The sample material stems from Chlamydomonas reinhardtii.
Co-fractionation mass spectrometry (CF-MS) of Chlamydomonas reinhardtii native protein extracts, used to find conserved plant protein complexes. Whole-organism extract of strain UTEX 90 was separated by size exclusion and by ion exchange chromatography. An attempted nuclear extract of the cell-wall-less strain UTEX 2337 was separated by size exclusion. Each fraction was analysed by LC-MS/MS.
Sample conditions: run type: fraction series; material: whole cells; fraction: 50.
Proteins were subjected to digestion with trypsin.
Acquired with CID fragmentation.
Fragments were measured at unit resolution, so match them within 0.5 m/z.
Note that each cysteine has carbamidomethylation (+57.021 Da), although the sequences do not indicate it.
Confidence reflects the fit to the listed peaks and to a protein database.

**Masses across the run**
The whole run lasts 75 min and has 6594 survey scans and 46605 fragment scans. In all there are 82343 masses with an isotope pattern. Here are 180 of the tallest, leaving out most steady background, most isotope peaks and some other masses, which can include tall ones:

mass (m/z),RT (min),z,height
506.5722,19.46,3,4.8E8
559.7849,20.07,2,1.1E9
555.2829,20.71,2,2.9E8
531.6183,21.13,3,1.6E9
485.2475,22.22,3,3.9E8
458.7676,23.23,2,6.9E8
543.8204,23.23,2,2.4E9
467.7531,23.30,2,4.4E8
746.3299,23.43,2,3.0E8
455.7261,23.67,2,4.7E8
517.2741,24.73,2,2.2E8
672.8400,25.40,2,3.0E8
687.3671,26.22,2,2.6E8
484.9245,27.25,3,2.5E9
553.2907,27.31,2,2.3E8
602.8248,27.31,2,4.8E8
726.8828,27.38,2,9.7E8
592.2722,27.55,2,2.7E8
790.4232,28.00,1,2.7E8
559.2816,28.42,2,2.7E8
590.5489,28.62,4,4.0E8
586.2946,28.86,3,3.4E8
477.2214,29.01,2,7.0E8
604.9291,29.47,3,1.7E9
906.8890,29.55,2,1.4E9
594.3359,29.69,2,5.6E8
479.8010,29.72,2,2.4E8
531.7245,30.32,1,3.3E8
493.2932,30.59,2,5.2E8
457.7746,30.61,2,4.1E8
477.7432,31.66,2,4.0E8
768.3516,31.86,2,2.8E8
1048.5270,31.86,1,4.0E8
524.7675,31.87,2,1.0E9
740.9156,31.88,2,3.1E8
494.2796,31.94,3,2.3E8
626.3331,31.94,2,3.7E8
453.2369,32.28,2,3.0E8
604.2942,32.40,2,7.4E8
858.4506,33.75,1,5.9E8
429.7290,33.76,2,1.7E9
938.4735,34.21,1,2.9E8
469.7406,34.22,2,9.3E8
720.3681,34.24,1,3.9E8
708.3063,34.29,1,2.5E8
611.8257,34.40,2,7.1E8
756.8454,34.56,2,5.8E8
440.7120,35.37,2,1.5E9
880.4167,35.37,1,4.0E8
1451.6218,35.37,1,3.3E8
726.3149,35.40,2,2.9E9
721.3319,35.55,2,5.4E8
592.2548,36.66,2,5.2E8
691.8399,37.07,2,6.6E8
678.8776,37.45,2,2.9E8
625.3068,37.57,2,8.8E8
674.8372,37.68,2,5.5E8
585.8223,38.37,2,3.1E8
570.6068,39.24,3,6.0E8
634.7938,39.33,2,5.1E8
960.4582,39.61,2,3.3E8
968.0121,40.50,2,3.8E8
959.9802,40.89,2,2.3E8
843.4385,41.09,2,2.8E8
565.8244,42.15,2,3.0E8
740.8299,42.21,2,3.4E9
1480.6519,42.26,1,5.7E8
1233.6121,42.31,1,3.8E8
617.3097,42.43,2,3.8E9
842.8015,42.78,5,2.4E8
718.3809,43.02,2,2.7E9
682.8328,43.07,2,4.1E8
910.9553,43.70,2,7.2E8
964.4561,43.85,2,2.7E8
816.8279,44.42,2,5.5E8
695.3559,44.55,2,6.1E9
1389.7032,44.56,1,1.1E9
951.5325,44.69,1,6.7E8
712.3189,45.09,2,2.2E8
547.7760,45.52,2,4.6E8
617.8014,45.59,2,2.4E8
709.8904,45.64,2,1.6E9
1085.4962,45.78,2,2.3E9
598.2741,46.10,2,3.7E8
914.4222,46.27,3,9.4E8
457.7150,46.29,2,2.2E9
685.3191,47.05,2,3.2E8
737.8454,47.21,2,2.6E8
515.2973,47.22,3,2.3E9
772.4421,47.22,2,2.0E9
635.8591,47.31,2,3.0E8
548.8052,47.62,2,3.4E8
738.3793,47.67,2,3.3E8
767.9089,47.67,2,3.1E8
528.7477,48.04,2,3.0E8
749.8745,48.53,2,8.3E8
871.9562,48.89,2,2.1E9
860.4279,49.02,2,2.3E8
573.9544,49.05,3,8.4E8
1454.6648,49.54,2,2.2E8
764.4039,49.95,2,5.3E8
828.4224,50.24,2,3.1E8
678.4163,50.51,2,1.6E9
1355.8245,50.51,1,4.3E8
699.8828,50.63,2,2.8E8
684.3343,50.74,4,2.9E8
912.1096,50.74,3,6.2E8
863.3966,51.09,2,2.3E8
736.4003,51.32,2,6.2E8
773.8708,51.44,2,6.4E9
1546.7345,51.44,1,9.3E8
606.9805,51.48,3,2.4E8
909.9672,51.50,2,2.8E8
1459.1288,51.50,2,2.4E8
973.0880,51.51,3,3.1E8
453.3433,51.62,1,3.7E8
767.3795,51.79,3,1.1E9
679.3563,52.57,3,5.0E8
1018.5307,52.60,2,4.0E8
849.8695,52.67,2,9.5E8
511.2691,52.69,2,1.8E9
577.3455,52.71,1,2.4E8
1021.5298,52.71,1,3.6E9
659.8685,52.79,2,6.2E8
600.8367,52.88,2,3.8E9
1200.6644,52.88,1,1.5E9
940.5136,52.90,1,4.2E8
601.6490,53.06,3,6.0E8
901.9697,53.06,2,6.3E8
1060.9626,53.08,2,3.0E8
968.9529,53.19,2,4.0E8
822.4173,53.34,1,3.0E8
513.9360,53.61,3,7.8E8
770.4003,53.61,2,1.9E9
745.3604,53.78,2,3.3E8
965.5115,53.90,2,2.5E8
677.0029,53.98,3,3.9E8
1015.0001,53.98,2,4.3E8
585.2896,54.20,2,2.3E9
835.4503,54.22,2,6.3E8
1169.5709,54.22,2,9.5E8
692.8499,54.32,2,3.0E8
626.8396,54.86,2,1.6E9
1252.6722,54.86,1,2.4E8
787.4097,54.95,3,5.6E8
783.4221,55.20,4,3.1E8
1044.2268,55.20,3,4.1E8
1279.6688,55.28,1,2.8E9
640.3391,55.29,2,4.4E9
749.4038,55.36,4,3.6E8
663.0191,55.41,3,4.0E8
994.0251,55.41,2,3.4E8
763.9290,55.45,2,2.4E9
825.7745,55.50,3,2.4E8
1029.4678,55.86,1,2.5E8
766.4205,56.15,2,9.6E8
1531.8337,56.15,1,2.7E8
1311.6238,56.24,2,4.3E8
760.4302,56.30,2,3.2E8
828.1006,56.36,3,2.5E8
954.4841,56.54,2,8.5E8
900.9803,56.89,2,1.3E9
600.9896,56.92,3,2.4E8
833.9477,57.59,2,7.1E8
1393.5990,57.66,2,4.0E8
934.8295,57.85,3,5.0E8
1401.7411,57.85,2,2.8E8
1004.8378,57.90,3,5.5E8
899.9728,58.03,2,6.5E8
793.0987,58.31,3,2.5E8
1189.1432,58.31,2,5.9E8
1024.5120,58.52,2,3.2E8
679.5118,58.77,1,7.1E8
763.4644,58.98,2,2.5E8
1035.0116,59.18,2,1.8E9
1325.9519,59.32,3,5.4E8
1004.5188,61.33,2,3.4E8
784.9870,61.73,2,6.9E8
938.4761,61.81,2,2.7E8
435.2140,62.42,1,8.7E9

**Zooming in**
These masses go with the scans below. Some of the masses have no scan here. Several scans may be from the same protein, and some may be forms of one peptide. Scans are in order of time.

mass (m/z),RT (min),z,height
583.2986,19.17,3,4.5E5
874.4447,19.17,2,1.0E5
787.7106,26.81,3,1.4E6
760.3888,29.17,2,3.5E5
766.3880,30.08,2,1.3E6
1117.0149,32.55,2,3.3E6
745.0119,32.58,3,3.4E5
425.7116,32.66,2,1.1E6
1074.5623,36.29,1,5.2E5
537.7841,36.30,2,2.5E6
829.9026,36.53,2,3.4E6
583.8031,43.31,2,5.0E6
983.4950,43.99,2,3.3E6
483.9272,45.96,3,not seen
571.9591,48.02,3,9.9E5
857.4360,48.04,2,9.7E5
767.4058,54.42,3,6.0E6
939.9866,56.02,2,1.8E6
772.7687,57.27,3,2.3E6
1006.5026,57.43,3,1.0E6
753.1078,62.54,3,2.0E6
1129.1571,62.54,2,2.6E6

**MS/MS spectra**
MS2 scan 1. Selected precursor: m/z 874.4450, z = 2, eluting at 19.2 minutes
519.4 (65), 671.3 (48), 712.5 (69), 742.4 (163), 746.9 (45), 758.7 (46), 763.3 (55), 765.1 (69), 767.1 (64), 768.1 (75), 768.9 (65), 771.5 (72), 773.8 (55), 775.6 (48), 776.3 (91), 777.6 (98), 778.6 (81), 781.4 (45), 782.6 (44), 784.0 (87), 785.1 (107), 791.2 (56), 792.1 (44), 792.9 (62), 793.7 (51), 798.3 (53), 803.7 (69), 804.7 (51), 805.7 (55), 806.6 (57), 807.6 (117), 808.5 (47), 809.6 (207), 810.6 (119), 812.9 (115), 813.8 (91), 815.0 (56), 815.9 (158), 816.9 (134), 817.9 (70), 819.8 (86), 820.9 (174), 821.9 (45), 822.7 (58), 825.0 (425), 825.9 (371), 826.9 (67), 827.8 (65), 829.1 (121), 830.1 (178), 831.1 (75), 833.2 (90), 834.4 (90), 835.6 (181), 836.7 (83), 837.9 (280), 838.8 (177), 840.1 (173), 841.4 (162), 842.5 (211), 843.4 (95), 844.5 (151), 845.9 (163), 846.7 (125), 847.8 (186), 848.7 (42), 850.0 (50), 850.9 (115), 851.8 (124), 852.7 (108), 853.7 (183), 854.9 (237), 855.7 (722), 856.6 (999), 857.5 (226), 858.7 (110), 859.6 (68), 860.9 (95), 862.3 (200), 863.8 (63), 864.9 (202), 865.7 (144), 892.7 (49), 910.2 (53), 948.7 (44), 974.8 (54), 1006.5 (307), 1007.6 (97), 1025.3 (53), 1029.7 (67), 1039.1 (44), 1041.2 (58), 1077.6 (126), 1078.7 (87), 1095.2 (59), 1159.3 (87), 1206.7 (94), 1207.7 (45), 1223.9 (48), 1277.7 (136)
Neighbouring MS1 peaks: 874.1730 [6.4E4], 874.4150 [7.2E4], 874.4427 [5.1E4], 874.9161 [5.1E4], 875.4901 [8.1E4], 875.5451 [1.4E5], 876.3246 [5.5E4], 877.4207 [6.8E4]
Proposed peptides:
1. KLSAAAEAPTSSDTVSGR (high, 90%)
Assignments:
* 519.4 = y5
* 1006.5 = y10
* 1077.6 = y11
* 1206.7 = y12
* 1277.7 = y13
* 671.3 = b7
* 742.4 = b8
* 1007.6 = y10 isotope
* 1078.7 = y11 isotope
* 1207.7 = y12 isotope

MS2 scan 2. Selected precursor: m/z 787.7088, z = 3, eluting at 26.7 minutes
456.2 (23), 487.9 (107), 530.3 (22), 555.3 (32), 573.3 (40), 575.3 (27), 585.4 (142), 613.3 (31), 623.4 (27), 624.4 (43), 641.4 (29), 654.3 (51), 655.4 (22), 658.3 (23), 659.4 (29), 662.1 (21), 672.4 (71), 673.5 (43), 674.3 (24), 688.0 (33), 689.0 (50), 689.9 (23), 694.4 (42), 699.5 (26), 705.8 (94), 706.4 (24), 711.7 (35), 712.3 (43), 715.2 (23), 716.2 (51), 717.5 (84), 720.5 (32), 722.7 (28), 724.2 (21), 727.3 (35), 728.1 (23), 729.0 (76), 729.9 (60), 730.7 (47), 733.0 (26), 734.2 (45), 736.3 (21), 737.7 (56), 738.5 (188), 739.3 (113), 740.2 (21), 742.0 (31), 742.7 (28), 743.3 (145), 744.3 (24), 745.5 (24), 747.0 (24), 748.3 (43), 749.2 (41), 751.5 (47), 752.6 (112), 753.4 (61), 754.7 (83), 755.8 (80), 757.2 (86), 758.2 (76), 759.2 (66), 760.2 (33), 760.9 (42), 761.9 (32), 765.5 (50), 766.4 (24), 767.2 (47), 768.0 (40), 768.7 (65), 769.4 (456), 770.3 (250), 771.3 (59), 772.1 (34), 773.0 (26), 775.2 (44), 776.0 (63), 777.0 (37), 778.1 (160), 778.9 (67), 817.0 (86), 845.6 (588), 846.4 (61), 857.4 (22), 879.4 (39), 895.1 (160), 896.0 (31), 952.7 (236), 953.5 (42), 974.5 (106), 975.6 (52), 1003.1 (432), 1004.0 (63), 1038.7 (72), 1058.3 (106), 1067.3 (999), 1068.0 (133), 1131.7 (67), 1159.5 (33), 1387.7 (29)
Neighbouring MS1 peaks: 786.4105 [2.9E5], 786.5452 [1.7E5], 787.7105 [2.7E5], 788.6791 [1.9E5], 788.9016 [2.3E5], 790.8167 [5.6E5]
Proposed peptides:
1. VEGATDVGGAAGEASDPSVETTGRK (very high, 99%)
Assignments:
* 974.5 = y9
* 487.9 = y9++
* 717.5 = y14++
* 817.0 = y17++
* 845.6 = y18++
* 895.1 = y19++
* 952.7 = y20++
* 1003.1 = y21++
* 1067.3 = y23++
* 754.7 = y24+++
* 573.3 = b6
* 672.4 = b7
* 857.4 = b10
* 1387.7 = b16
* 743.3 = b17++
* 975.6 = y9 isotope

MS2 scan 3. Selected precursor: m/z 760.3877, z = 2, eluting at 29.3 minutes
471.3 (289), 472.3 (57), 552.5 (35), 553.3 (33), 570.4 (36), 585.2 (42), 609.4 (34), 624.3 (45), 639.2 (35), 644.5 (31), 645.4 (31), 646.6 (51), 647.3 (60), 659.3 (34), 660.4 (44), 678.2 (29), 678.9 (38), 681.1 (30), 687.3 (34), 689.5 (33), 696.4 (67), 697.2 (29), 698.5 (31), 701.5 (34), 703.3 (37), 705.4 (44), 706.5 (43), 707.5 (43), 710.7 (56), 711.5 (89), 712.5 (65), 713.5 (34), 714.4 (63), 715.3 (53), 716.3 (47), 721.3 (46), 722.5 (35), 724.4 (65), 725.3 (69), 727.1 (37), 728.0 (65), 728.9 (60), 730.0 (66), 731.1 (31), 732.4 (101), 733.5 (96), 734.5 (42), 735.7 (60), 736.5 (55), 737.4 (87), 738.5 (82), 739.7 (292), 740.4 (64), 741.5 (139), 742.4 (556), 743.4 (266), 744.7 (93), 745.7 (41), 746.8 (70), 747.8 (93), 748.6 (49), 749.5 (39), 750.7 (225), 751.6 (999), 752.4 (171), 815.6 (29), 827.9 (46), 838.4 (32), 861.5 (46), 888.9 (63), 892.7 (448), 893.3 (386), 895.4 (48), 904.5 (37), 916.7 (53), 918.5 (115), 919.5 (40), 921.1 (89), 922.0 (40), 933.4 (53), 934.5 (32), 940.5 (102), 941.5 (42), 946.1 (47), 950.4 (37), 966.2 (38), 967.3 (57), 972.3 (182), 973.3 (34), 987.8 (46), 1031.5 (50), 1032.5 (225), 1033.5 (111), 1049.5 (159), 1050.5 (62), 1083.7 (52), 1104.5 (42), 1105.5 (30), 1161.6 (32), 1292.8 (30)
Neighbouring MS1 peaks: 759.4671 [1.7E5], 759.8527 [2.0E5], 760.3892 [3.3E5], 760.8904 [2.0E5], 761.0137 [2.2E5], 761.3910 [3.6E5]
Proposed peptides: unidentified

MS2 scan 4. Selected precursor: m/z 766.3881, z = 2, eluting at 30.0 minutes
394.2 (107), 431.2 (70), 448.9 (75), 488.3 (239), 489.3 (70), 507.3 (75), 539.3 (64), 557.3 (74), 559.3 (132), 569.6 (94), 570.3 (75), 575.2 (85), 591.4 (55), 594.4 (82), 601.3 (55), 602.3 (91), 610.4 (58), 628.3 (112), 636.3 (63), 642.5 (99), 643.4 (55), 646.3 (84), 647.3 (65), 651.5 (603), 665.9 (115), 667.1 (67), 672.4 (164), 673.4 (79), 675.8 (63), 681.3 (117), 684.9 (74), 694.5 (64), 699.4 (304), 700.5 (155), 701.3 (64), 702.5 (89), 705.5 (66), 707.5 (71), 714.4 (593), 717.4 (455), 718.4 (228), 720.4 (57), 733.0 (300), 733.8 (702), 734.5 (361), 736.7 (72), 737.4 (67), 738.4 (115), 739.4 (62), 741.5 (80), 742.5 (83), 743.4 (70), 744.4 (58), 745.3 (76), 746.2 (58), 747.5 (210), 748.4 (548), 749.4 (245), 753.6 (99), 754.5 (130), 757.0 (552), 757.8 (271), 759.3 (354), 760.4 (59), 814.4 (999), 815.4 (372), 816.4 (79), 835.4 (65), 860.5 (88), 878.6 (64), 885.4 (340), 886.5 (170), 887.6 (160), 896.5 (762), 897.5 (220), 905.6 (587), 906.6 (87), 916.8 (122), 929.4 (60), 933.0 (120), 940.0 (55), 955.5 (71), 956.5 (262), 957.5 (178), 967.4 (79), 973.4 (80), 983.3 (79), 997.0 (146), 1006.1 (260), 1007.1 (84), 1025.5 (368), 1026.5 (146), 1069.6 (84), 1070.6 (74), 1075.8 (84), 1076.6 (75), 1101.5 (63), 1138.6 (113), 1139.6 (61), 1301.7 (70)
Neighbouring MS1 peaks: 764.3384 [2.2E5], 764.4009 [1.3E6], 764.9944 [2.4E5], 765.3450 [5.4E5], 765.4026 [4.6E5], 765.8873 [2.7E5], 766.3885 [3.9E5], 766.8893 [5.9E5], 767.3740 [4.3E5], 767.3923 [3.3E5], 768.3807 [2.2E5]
Proposed peptides:
1. MVYLEHSLQQGAR (very high, 99%)
Assignments:
* 431.2 = y4
* 559.3 = y5
* 672.4 = y6
* 759.3 = y7
* 896.5 = y8
* 448.9 = y8++
* 1025.5 = y9
* 1138.6 = y10
* 1301.7 = y11
* 651.5 = y11++
* 394.2 = b3
* 507.3 = b4
* 636.3 = b5
* 860.5 = b7
* 973.4 = b8
* 1101.5 = b9
* 741.5 = y7-H2O
* 878.6 = y8-H2O
* 955.5 = b8-H2O
* 757.0 = precursor-H2O++
* 673.4 = y6 isotope
* 760.4 = y7 isotope
* 897.5 = y8 isotope
* 1026.5 = y9 isotope
* 1139.6 = y10 isotope

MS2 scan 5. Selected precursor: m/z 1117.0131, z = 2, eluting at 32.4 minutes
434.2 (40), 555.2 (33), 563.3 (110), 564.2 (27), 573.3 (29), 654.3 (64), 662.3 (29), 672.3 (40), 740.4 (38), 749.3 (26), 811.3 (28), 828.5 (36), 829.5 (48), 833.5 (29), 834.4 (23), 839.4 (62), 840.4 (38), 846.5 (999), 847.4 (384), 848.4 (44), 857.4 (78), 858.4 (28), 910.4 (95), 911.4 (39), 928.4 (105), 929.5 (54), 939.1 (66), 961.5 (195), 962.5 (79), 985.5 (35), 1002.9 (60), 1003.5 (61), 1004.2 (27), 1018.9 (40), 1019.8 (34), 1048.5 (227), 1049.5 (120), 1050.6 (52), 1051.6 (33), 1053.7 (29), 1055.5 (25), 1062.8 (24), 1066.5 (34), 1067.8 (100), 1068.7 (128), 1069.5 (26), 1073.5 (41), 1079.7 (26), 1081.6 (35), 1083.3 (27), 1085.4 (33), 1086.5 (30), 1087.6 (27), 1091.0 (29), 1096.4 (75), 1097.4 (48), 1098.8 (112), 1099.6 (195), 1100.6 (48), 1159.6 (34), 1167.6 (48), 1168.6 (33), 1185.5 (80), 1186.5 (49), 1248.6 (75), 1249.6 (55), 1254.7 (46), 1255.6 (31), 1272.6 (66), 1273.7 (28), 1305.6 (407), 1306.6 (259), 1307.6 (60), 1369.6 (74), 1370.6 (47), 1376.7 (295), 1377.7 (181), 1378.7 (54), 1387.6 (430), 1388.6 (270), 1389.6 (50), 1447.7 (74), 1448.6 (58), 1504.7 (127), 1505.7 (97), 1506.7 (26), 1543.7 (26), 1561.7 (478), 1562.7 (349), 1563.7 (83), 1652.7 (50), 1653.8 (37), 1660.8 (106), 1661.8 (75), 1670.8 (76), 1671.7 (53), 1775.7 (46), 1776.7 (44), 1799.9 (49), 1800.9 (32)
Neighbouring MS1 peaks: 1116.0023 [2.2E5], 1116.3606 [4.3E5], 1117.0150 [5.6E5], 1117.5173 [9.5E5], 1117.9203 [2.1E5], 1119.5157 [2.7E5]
Relative to scan 2, the neutral mass is about 128.09 Da lighter. Shared peaks include that scan's b6, b7, b10 and b16. Shifted by that mass: that scan's y9 to 846.5 (y8 here).
Proposed peptides:
1. VEGATDVGGAAGEASDPSVETTGR (very high, 99%)
Assignments:
* 563.3 = y5
* 662.3 = y6
* 749.3 = y7
* 846.5 = y8
* 961.5 = y9
* 1048.5 = y10
* 1248.6 = y12
* 1305.6 = y13
* 1376.7 = y14
* 1447.7 = y15
* 1504.7 = y16
* 1561.7 = y17
* 1660.8 = y18
* 1775.7 = y19
* 1067.8 = y23++
* 573.3 = b6
* 672.3 = b7
* 857.4 = b10
* 928.4 = b11
* 985.5 = b12
* 1185.5 = b14
* 1272.6 = b15
* 1387.6 = b16
* 1670.8 = b19
* 1799.9 = b20
* 828.5 = y8-H2O
* 555.2 = b6-H2O
* 654.3 = b7-H2O
* 839.4 = b10-H2O
* 910.4 = b11-H2O
* 1096.4 = b13-H2O
* 1167.6 = b14-H2O
* 1254.7 = b15-H2O
* 1369.6 = b16-H2O
* 1652.7 = b19-H2O
* 564.2 = y5 isotope
* 840.4 = b10-H2O isotope
* 847.4 = y8 isotope
* 858.4 = b10 isotope
* 911.4 = b11-H2O isotope
* 929.5 = b11 isotope
* 962.5 = y9 isotope
* 1049.5 = y10 isotope
* 1097.4 = b13-H2O isotope
* 1168.6 = b14-H2O isotope
* 1186.5 = b14 isotope
* 1249.6 = y12 isotope
* 1255.6 = b15-H2O isotope
* 1273.7 = b15 isotope
* 1306.6 = y13 isotope
* 1370.6 = b16-H2O isotope
* 1377.7 = y14 isotope
* 1388.6 = b16 isotope
* 1448.6 = y15 isotope
* 1505.7 = y16 isotope
* 1562.7 = y17 isotope
* 1653.8 = b19-H2O isotope
* 1661.8 = y18 isotope
* 1671.7 = b19 isotope
* 1776.7 = y19 isotope
* 1800.9 = b20 isotope

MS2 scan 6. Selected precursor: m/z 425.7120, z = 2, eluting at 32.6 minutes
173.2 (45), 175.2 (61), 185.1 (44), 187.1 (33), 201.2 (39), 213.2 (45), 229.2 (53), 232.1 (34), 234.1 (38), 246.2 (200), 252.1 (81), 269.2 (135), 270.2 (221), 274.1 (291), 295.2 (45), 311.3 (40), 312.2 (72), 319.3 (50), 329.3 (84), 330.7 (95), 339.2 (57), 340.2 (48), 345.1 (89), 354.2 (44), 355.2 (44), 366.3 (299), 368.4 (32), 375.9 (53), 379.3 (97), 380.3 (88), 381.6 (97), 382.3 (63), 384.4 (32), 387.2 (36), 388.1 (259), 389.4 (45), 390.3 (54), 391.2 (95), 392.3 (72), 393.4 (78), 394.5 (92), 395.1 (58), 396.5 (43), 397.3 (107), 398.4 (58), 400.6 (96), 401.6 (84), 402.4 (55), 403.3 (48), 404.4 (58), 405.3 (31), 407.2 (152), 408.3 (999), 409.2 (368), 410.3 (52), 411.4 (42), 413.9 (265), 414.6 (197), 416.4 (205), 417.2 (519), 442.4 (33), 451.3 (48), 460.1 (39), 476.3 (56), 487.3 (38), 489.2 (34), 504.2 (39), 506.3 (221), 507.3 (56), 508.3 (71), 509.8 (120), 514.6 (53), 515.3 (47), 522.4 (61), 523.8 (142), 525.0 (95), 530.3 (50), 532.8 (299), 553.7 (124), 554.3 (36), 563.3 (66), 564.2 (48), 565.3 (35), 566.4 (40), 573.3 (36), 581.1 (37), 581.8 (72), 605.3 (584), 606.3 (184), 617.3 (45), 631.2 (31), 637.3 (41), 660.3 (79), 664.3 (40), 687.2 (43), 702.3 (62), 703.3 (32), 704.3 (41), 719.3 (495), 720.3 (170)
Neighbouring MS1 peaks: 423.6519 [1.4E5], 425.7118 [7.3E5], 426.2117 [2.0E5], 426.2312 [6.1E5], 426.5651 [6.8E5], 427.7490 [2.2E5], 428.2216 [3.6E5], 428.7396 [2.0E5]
Proposed peptides:
1. MNVDMLK (very high, 98%)
Assignments:
* 391.2 = y3
* 506.3 = y4
* 605.3 = y5
* 719.3 = y6
* 246.2 = b2
* 345.1 = b3
* 460.1 = b4
* 704.3 = b6
* 507.3 = y4 isotope
* 606.3 = y5 isotope
* 720.3 = y6 isotope

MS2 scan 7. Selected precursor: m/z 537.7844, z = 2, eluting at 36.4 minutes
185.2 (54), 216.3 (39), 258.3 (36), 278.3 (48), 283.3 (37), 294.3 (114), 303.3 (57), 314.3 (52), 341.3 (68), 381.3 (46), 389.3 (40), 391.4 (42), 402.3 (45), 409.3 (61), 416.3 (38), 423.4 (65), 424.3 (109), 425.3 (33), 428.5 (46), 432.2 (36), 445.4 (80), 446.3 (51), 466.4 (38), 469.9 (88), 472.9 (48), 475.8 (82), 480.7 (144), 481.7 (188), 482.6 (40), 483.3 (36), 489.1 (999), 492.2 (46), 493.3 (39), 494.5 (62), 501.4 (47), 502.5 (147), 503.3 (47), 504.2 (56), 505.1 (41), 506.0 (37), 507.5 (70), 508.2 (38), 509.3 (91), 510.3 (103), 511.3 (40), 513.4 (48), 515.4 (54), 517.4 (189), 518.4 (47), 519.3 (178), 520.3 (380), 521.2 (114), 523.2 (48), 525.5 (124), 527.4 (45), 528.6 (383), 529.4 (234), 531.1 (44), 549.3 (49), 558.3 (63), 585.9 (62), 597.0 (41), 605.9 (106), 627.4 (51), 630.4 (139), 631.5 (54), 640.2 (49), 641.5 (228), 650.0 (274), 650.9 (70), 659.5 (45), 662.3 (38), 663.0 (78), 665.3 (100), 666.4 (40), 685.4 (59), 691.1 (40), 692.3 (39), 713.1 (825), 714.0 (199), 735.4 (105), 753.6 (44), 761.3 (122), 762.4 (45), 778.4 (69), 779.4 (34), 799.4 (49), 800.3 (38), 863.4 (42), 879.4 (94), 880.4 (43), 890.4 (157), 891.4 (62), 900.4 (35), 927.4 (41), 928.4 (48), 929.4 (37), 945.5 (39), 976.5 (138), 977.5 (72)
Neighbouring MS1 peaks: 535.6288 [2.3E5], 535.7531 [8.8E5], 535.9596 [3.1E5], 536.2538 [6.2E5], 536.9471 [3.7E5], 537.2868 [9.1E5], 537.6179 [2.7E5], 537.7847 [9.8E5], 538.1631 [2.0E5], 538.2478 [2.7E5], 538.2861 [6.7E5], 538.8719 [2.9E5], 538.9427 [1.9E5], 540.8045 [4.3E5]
Proposed peptides:
1. LAEMLDVQR (high, 90%)
Assignments:
* 303.3 = y2
* 402.3 = y3
* 517.4 = y4
* 630.4 = y5
* 761.3 = y6
* 890.4 = y7
* 185.2 = b2
* 314.3 = b3
* 445.4 = b4
* 558.3 = b5
* 900.4 = b8
* 528.6 = precursor-H2O++
* 518.4 = y4 isotope
* 631.5 = y5 isotope
* 762.4 = y6 isotope
* 891.4 = y7 isotope

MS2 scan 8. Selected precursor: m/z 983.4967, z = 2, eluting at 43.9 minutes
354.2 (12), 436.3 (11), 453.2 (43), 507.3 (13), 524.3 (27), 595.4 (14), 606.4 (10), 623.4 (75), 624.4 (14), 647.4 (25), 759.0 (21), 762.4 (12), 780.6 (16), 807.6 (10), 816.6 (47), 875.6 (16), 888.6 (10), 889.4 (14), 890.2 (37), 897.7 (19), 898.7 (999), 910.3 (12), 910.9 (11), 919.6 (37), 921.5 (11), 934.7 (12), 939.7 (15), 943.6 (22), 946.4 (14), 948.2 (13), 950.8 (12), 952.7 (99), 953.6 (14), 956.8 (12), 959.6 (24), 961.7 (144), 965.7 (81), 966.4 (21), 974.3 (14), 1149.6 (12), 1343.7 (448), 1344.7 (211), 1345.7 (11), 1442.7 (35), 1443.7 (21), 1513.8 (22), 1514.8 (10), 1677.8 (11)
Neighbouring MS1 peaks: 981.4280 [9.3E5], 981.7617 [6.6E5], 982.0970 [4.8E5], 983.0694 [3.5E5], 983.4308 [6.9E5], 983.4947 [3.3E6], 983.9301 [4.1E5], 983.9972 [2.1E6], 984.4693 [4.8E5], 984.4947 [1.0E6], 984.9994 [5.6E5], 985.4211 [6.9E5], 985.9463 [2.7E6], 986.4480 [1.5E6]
Proposed peptides:
1. AVPGQAVPQQDLDQMVNR (very high, 99%)
Assignments:
* 647.4 = y5
* 762.4 = y6
* 1343.7 = y11
* 1442.7 = y12
* 1513.8 = y13
* 898.7 = y16++
* 453.2 = b5
* 524.3 = b6
* 623.4 = b7
* 1677.8 = b16
* 436.3 = b5-NH3
* 507.3 = b6-NH3
* 606.4 = b7-NH3
* 959.6 = b10-NH3
* 624.4 = b7 isotope
* 1344.7 = y11 isotope
* 1443.7 = y12 isotope
* 1514.8 = y13 isotope

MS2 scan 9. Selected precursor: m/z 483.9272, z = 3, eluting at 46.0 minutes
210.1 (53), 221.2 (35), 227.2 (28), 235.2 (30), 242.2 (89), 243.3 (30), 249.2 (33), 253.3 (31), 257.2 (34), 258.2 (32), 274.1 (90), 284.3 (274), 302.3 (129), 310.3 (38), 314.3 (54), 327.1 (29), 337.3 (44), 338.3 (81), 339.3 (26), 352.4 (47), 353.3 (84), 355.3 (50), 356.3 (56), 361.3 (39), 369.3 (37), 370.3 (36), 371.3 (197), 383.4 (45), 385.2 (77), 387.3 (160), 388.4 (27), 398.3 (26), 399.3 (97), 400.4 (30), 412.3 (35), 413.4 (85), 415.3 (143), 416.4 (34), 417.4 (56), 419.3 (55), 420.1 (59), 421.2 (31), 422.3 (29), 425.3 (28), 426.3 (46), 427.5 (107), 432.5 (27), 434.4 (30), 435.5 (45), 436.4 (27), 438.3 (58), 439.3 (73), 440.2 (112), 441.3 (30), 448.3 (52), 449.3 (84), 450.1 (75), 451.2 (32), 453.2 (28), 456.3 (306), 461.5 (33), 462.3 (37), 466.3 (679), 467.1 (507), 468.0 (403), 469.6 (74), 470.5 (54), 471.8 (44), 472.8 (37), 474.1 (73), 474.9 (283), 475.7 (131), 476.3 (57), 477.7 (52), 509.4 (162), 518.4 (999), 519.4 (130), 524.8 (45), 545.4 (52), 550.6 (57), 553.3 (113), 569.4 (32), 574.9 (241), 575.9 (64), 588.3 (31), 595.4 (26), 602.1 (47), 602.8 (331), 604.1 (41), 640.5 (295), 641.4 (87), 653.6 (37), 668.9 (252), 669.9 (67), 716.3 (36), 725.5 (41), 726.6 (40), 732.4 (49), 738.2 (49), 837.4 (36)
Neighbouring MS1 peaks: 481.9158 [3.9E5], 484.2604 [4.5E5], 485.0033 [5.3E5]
Proposed peptides:
1. LGMLPTPIHEWR (very high, 98%)
Assignments:
* 361.3 = y2
* 837.4 = y6
* 518.4 = y8++
* 574.9 = y9++
* 640.5 = y10++
* 427.5 = y10+++
* 668.9 = y11++
* 302.3 = b3
* 415.3 = b4
* 509.4 = y8-H2O++
* 284.3 = b3-H2O
* 387.3 = a4
* 416.4 = b4 isotope

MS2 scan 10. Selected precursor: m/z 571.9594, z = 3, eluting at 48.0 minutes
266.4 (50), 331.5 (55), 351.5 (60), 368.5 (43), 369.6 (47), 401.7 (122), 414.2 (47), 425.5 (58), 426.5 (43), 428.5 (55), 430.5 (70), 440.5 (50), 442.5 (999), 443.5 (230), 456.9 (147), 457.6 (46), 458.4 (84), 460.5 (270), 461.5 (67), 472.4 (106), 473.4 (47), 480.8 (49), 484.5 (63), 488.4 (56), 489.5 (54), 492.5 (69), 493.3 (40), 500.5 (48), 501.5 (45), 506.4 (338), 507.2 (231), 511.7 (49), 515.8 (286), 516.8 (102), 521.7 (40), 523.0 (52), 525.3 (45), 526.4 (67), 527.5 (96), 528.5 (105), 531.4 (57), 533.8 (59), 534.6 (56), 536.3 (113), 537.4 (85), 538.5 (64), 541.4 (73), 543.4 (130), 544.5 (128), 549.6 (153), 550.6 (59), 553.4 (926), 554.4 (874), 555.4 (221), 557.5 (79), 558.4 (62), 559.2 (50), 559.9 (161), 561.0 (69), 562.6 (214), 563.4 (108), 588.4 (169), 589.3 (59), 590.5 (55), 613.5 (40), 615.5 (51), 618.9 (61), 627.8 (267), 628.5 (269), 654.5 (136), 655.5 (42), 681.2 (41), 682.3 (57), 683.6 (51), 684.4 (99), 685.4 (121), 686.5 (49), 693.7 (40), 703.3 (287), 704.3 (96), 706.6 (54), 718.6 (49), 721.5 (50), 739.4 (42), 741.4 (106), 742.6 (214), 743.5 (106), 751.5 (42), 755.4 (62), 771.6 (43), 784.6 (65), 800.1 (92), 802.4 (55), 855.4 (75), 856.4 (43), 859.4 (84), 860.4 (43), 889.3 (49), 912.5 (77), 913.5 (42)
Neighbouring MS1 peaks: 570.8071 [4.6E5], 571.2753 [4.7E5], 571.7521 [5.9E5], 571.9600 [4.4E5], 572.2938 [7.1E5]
Proposed peptides:
1. HMGVLFGLGVDGAPESK (very high, 99%)
Assignments:
* 460.5 = y4
* 531.4 = y5
* 588.4 = y6
* 703.3 = y7
* 401.7 = y8++
* 859.4 = y9
* 685.4 = b6
* 742.6 = b7
* 912.5 = b9
* 456.9 = b9++
* 506.4 = b10++
* 627.8 = b13++
* 461.5 = y4 isotope
* 589.3 = y6 isotope
* 686.5 = b6 isotope
* 704.3 = y7 isotope
* 743.5 = b7 isotope
* 860.4 = y9 isotope
* 913.5 = b9 isotope

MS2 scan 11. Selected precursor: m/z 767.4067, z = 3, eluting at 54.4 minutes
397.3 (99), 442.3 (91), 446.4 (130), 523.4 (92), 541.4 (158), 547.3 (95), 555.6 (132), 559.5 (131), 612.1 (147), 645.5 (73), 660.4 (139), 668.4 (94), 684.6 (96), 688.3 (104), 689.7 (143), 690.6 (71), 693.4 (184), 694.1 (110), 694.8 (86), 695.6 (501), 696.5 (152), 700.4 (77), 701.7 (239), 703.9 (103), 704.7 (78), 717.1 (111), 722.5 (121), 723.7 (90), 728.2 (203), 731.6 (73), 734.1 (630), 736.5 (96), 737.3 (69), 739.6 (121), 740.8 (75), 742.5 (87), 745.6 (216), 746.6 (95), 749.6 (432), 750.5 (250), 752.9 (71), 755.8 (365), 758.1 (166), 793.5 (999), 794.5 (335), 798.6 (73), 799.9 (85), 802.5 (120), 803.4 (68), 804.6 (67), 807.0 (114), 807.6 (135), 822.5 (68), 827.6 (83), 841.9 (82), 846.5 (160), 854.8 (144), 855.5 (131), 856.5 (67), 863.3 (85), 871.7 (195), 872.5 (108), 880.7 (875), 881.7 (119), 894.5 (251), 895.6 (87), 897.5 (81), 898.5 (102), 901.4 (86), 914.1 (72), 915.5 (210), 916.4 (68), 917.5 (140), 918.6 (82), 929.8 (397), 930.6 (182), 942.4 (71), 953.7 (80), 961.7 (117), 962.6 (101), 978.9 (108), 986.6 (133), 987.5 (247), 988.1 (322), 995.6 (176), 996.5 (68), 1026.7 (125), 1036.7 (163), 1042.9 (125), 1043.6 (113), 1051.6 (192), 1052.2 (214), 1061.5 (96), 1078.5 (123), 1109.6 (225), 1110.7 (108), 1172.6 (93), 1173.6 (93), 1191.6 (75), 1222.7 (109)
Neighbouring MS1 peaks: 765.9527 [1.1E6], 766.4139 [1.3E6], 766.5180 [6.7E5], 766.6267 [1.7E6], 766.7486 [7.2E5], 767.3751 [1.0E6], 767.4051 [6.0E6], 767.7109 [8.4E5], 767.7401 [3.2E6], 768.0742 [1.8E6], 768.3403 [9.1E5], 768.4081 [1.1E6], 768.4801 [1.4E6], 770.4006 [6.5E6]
Proposed peptides:
1. TPQDVFNLYLNTTPHLGTLR (very high, 99%)
Assignments:
* 446.4 = y4
* 559.5 = y5
* 793.5 = y7
* 894.5 = y8
* 995.6 = y9
* 1109.6 = y10
* 555.6 = y10++
* 1222.7 = y11
* 612.1 = y11++
* 693.4 = y12++
* 749.6 = y13++
* 807.0 = y14++
* 880.7 = y15++
* 929.8 = y16++
* 987.5 = y17++
* 1051.6 = y18++
* 734.1 = y19+++
* 442.3 = b4
* 688.3 = b6
* 802.5 = b7
* 915.5 = b8
* 1078.5 = b9
* 1191.6 = b10
* 703.9 = b12++
* 897.5 = b8-H2O
* 898.5 = b8-NH3
* 1061.5 = b9-NH3
* 660.4 = a6
* 541.4 = b5 or y5-H2O
* 871.7 = b15++ or y15-H2O++
* 794.5 = y7 isotope
* 803.4 = b7 isotope
* 895.6 = y8 isotope
* 916.4 = b8 isotope
* 996.5 = y9 isotope
* 1110.7 = y10 isotope

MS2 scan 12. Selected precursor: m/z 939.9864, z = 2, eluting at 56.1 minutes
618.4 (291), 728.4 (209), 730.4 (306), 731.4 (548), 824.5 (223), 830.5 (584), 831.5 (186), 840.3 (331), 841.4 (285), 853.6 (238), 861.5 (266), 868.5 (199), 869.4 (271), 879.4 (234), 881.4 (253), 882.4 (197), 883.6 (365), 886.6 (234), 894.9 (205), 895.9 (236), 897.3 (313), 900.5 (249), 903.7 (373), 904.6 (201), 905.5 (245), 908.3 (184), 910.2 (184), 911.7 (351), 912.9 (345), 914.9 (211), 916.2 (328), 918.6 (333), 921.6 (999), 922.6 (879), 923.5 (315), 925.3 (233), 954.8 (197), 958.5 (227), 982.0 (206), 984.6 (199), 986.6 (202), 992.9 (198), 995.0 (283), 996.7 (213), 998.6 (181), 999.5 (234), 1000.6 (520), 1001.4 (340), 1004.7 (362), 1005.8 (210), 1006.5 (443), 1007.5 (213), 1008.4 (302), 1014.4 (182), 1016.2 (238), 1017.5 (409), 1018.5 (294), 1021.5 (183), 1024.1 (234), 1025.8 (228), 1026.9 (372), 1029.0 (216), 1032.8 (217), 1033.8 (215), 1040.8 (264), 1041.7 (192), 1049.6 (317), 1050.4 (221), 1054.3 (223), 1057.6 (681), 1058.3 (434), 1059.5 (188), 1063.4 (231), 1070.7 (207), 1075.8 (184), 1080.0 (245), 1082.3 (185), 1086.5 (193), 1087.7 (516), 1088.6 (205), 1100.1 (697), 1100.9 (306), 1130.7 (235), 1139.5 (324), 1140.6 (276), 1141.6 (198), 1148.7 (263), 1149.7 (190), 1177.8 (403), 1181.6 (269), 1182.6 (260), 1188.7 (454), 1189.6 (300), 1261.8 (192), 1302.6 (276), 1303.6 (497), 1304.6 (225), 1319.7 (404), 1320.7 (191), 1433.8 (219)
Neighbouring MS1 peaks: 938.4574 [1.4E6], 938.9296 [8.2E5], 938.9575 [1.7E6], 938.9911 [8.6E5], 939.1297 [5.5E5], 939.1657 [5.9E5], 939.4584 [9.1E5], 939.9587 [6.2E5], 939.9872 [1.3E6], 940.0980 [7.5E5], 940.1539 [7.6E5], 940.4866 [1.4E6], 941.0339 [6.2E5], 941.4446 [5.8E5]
Proposed peptides:
1. FGELLMTSGIVLNDDVR (high, 90%)
Assignments:
* 618.4 = y5
* 731.4 = y6
* 830.5 = y7
* 1000.6 = y9
* 1087.7 = y10
* 1188.7 = y11
* 1319.7 = y12
* 879.4 = b8
* 1049.6 = b10
* 1148.7 = b11
* 1261.8 = b12
* 1130.7 = b11-H2O
* 831.5 = y7 isotope
* 1050.4 = b10 isotope
* 1088.6 = y10 isotope
* 1149.7 = b11 isotope
* 1189.6 = y11 isotope
* 1320.7 = y12 isotope

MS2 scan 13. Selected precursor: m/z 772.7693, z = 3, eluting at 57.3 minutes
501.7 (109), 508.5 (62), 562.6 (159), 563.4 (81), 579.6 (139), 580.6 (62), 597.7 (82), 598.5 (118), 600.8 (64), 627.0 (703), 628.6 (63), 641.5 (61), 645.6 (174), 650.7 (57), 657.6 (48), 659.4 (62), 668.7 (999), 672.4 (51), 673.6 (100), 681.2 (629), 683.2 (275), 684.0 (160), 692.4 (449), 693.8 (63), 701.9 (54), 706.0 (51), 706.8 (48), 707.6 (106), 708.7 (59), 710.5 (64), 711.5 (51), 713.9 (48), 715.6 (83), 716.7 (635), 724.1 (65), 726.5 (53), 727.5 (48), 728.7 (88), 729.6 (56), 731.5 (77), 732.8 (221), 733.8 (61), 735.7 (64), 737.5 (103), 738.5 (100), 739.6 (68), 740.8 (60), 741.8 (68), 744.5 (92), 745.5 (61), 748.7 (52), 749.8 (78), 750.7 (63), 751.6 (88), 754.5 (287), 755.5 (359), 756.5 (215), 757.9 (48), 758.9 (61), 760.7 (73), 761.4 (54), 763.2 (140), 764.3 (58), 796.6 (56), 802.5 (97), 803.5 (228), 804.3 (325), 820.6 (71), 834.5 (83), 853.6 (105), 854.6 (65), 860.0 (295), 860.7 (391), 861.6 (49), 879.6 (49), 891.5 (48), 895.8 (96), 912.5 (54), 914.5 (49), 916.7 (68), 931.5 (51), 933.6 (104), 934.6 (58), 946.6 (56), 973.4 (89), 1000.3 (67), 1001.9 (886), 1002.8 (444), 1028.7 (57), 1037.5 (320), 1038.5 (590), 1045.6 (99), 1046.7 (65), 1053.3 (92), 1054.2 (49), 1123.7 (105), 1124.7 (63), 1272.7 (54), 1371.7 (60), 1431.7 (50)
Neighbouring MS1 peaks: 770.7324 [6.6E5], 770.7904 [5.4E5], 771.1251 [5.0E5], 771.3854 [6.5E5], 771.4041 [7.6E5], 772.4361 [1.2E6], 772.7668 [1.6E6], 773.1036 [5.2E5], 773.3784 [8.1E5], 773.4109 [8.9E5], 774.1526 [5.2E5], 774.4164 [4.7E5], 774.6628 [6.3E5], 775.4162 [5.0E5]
Proposed peptides:
1. ELAPDALAAVLGAPAGAHVLVGFR selected as M+1 (high, 90%)
Assignments:
* 1123.7 = y11
* 562.6 = y11++
* 683.2 = y14++
* 732.8 = y15++
* 803.5 = y17++
* 860.0 = y18++
* 895.8 = y19++
* 1001.9 = y21++
* 1037.5 = y22++
* 710.5 = b7
* 645.6 = b14++
* 681.2 = b15++
* 834.5 = b9-H2O
* 933.6 = b10-H2O
* 597.7 = y12++ or y19+++
* 934.6 = b10-H2O isotope
* 1124.7 = y11 isotope

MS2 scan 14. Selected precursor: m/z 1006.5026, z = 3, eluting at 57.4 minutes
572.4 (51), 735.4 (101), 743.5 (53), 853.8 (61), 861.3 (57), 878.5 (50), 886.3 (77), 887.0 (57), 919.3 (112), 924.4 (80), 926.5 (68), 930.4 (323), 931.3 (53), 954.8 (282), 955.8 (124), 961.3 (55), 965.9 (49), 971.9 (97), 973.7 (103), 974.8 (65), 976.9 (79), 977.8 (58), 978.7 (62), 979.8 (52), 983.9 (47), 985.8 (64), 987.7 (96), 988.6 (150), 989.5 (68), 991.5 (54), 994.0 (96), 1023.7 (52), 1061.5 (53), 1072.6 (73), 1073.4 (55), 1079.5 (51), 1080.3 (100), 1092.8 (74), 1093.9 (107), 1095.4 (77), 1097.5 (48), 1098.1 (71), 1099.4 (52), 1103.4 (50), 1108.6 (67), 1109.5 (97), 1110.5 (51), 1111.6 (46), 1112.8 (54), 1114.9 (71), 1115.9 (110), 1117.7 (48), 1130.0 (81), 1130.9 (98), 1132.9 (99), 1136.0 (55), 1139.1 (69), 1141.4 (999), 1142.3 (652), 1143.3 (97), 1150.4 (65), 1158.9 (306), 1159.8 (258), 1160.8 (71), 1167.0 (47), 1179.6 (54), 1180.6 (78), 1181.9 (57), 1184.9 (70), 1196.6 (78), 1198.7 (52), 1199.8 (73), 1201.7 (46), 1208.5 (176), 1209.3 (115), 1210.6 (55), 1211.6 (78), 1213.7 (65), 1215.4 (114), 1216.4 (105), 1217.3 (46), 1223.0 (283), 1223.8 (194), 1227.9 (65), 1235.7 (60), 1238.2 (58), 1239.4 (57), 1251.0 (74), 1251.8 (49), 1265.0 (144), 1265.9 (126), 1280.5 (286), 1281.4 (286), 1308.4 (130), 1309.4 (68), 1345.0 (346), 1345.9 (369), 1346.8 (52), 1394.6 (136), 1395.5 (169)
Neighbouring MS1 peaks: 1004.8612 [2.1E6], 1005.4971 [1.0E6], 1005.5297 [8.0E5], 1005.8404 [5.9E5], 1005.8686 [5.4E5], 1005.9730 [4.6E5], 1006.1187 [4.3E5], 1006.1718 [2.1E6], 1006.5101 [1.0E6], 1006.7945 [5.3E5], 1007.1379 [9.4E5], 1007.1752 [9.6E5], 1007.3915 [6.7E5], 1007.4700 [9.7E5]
Proposed peptides:
1. DIVEDYPYIAMDTEFPGVVAKPIGTFK selected as M+2 (moderate, 70%)
Assignments:
* 1213.7 = y12
* 919.3 = y17++
* 954.8 = y18++
* 1141.4 = y21++
* 1223.0 = y22++
* 1280.5 = y23++
* 1345.0 = y24++
* 1394.6 = y25++
* 572.4 = b5
* 735.4 = b6
* 1108.6 = b9
* 1179.6 = b10

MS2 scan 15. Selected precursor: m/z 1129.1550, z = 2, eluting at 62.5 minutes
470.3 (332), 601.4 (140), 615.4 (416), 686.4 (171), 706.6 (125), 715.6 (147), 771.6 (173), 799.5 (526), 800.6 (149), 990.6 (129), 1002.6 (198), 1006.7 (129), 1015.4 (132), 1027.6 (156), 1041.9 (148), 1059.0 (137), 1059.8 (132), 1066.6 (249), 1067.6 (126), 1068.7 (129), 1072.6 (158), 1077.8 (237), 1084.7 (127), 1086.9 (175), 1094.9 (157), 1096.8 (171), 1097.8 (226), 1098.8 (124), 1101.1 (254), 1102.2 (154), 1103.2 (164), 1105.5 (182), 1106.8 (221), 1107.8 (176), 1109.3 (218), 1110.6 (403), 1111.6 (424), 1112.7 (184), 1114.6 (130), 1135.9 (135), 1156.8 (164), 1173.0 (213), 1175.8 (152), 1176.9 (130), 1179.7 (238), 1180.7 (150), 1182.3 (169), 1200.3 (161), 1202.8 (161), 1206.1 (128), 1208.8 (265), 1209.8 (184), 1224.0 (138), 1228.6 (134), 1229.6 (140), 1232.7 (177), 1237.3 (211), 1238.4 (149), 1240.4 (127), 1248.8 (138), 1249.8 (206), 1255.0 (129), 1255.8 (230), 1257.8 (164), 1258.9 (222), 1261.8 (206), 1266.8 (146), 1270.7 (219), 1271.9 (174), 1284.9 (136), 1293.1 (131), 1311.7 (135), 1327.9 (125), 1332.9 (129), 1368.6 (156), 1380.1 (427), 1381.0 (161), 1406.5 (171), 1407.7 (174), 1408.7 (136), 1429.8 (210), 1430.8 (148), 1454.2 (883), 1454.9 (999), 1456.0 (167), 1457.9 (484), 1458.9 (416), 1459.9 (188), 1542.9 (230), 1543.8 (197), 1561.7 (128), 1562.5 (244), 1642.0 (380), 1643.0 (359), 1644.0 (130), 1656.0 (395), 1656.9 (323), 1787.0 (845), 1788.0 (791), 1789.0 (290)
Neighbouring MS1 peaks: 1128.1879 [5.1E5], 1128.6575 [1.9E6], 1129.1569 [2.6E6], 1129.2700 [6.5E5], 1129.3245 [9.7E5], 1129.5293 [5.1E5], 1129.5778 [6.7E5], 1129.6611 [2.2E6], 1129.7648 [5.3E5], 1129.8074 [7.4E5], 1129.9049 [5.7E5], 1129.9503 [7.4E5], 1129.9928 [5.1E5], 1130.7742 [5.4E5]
Proposed peptides:
1. IRTEDAIPVALSYLIMPLLK selected as M+1 (very high, 99%)
Assignments:
* 470.3 = y4
* 601.4 = y5
* 990.6 = y8
* 1077.8 = y9
* 1261.8 = y11
* 1457.9 = y13
* 1642.0 = y15
* 615.4 = b5
* 686.4 = b6
* 799.5 = b7
* 1066.6 = b10
* 1179.7 = b11
* 1266.8 = b12
* 1429.8 = b13
* 1542.9 = b14
* 1656.0 = b15
* 1787.0 = b16
* 800.6 = b7 isotope
* 1067.6 = b10 isotope
* 1180.7 = b11 isotope
* 1430.8 = b13 isotope
* 1458.9 = y13 isotope
* 1543.8 = b14 isotope
* 1643.0 = y15 isotope
* 1656.9 = b15 isotope
* 1788.0 = b16 isotope

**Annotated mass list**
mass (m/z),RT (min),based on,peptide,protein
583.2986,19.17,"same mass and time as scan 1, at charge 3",KLSAAAEAPTSSDTVSGR,GCVT N-terminal domain-containing protein (A0A2K3D614)
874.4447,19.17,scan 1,KLSAAAEAPTSSDTVSGR,GCVT N-terminal domain-containing protein (A0A2K3D614)
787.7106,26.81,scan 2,VEGATDVGGAAGEASDPSVETTGRK,Uncharacterized protein (A8JBE3)
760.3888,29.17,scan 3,unassigned,-
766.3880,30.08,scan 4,MVYLEHSLQQGAR,Uncharacterized protein (A8JBE3)
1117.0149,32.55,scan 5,VEGATDVGGAAGEASDPSVETTGR,Uncharacterized protein (A8JBE3)
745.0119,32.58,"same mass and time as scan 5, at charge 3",VEGATDVGGAAGEASDPSVETTGR,Uncharacterized protein (A8JBE3)
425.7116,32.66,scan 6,MNVDMLK,poly(A)-specific ribonuclease (A0A2K3DW42)
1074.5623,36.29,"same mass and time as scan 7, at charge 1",LAEMLDVQR,poly(A)-specific ribonuclease (A0A2K3DW42)
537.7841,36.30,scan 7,LAEMLDVQR,poly(A)-specific ribonuclease (A0A2K3DW42)
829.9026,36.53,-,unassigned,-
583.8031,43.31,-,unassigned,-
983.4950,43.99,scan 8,AVPGQAVPQQDLDQMVNR,Uncharacterized protein (A8JBE3)
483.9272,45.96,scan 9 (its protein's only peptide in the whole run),LGMLPTPIHEWR,Tryptophan synthase beta chain-like PALP domain-containing protein (A0A2K3DIX1) (rests on one peptide)
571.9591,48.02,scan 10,HMGVLFGLGVDGAPESK,poly(A)-specific ribonuclease (A0A2K3DW42)
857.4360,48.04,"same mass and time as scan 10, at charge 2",HMGVLFGLGVDGAPESK,poly(A)-specific ribonuclease (A0A2K3DW42)
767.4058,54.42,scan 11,TPQDVFNLYLNTTPHLGTLR,Uncharacterized protein (A8JBE3)
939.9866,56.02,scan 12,FGELLMTSGIVLNDDVR,poly(A)-specific ribonuclease (A0A2K3DW42)
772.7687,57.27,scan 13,ELAPDALAAVLGAPAGAHVLVGFR selected as M+1,GCVT N-terminal domain-containing protein (A0A2K3D614)
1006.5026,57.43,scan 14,DIVEDYPYIAMDTEFPGVVAKPIGTFK selected as M+2 (uncertain),"poly(A)-specific ribonuclease (A0A2K3DW42), if the peptide is right"
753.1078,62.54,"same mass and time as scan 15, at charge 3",IRTEDAIPVALSYLIMPLLK selected as M+1,Uncharacterized protein (A8JBE3)
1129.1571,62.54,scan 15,IRTEDAIPVALSYLIMPLLK selected as M+1,Uncharacterized protein (A8JBE3)

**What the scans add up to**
- Scans 1 and 13: 2 peptides of GCVT N-terminal domain-containing protein (CHLRE_12g552850v5, A0A2K3D614). These scans cover residues 258-281 and 462-479 of its 521 residues.
- Scans 2, 4, 5, 8, 11 and 15: 6 peptides of Uncharacterized protein (CHLRE_16g670617v5, A8JBE3). These scans cover residues 27-51, 197-209, 328-345 and 353-392 of its 396 residues.
- Scans 6, 7, 10 and 12: 4 peptides of poly(A)-specific ribonuclease (CHLRE_03g157300v5, A0A2K3DW42). These scans cover residues 48-54, 122-138, 198-206 and 241-257 of its 263 residues. Scan 14 may belong here too.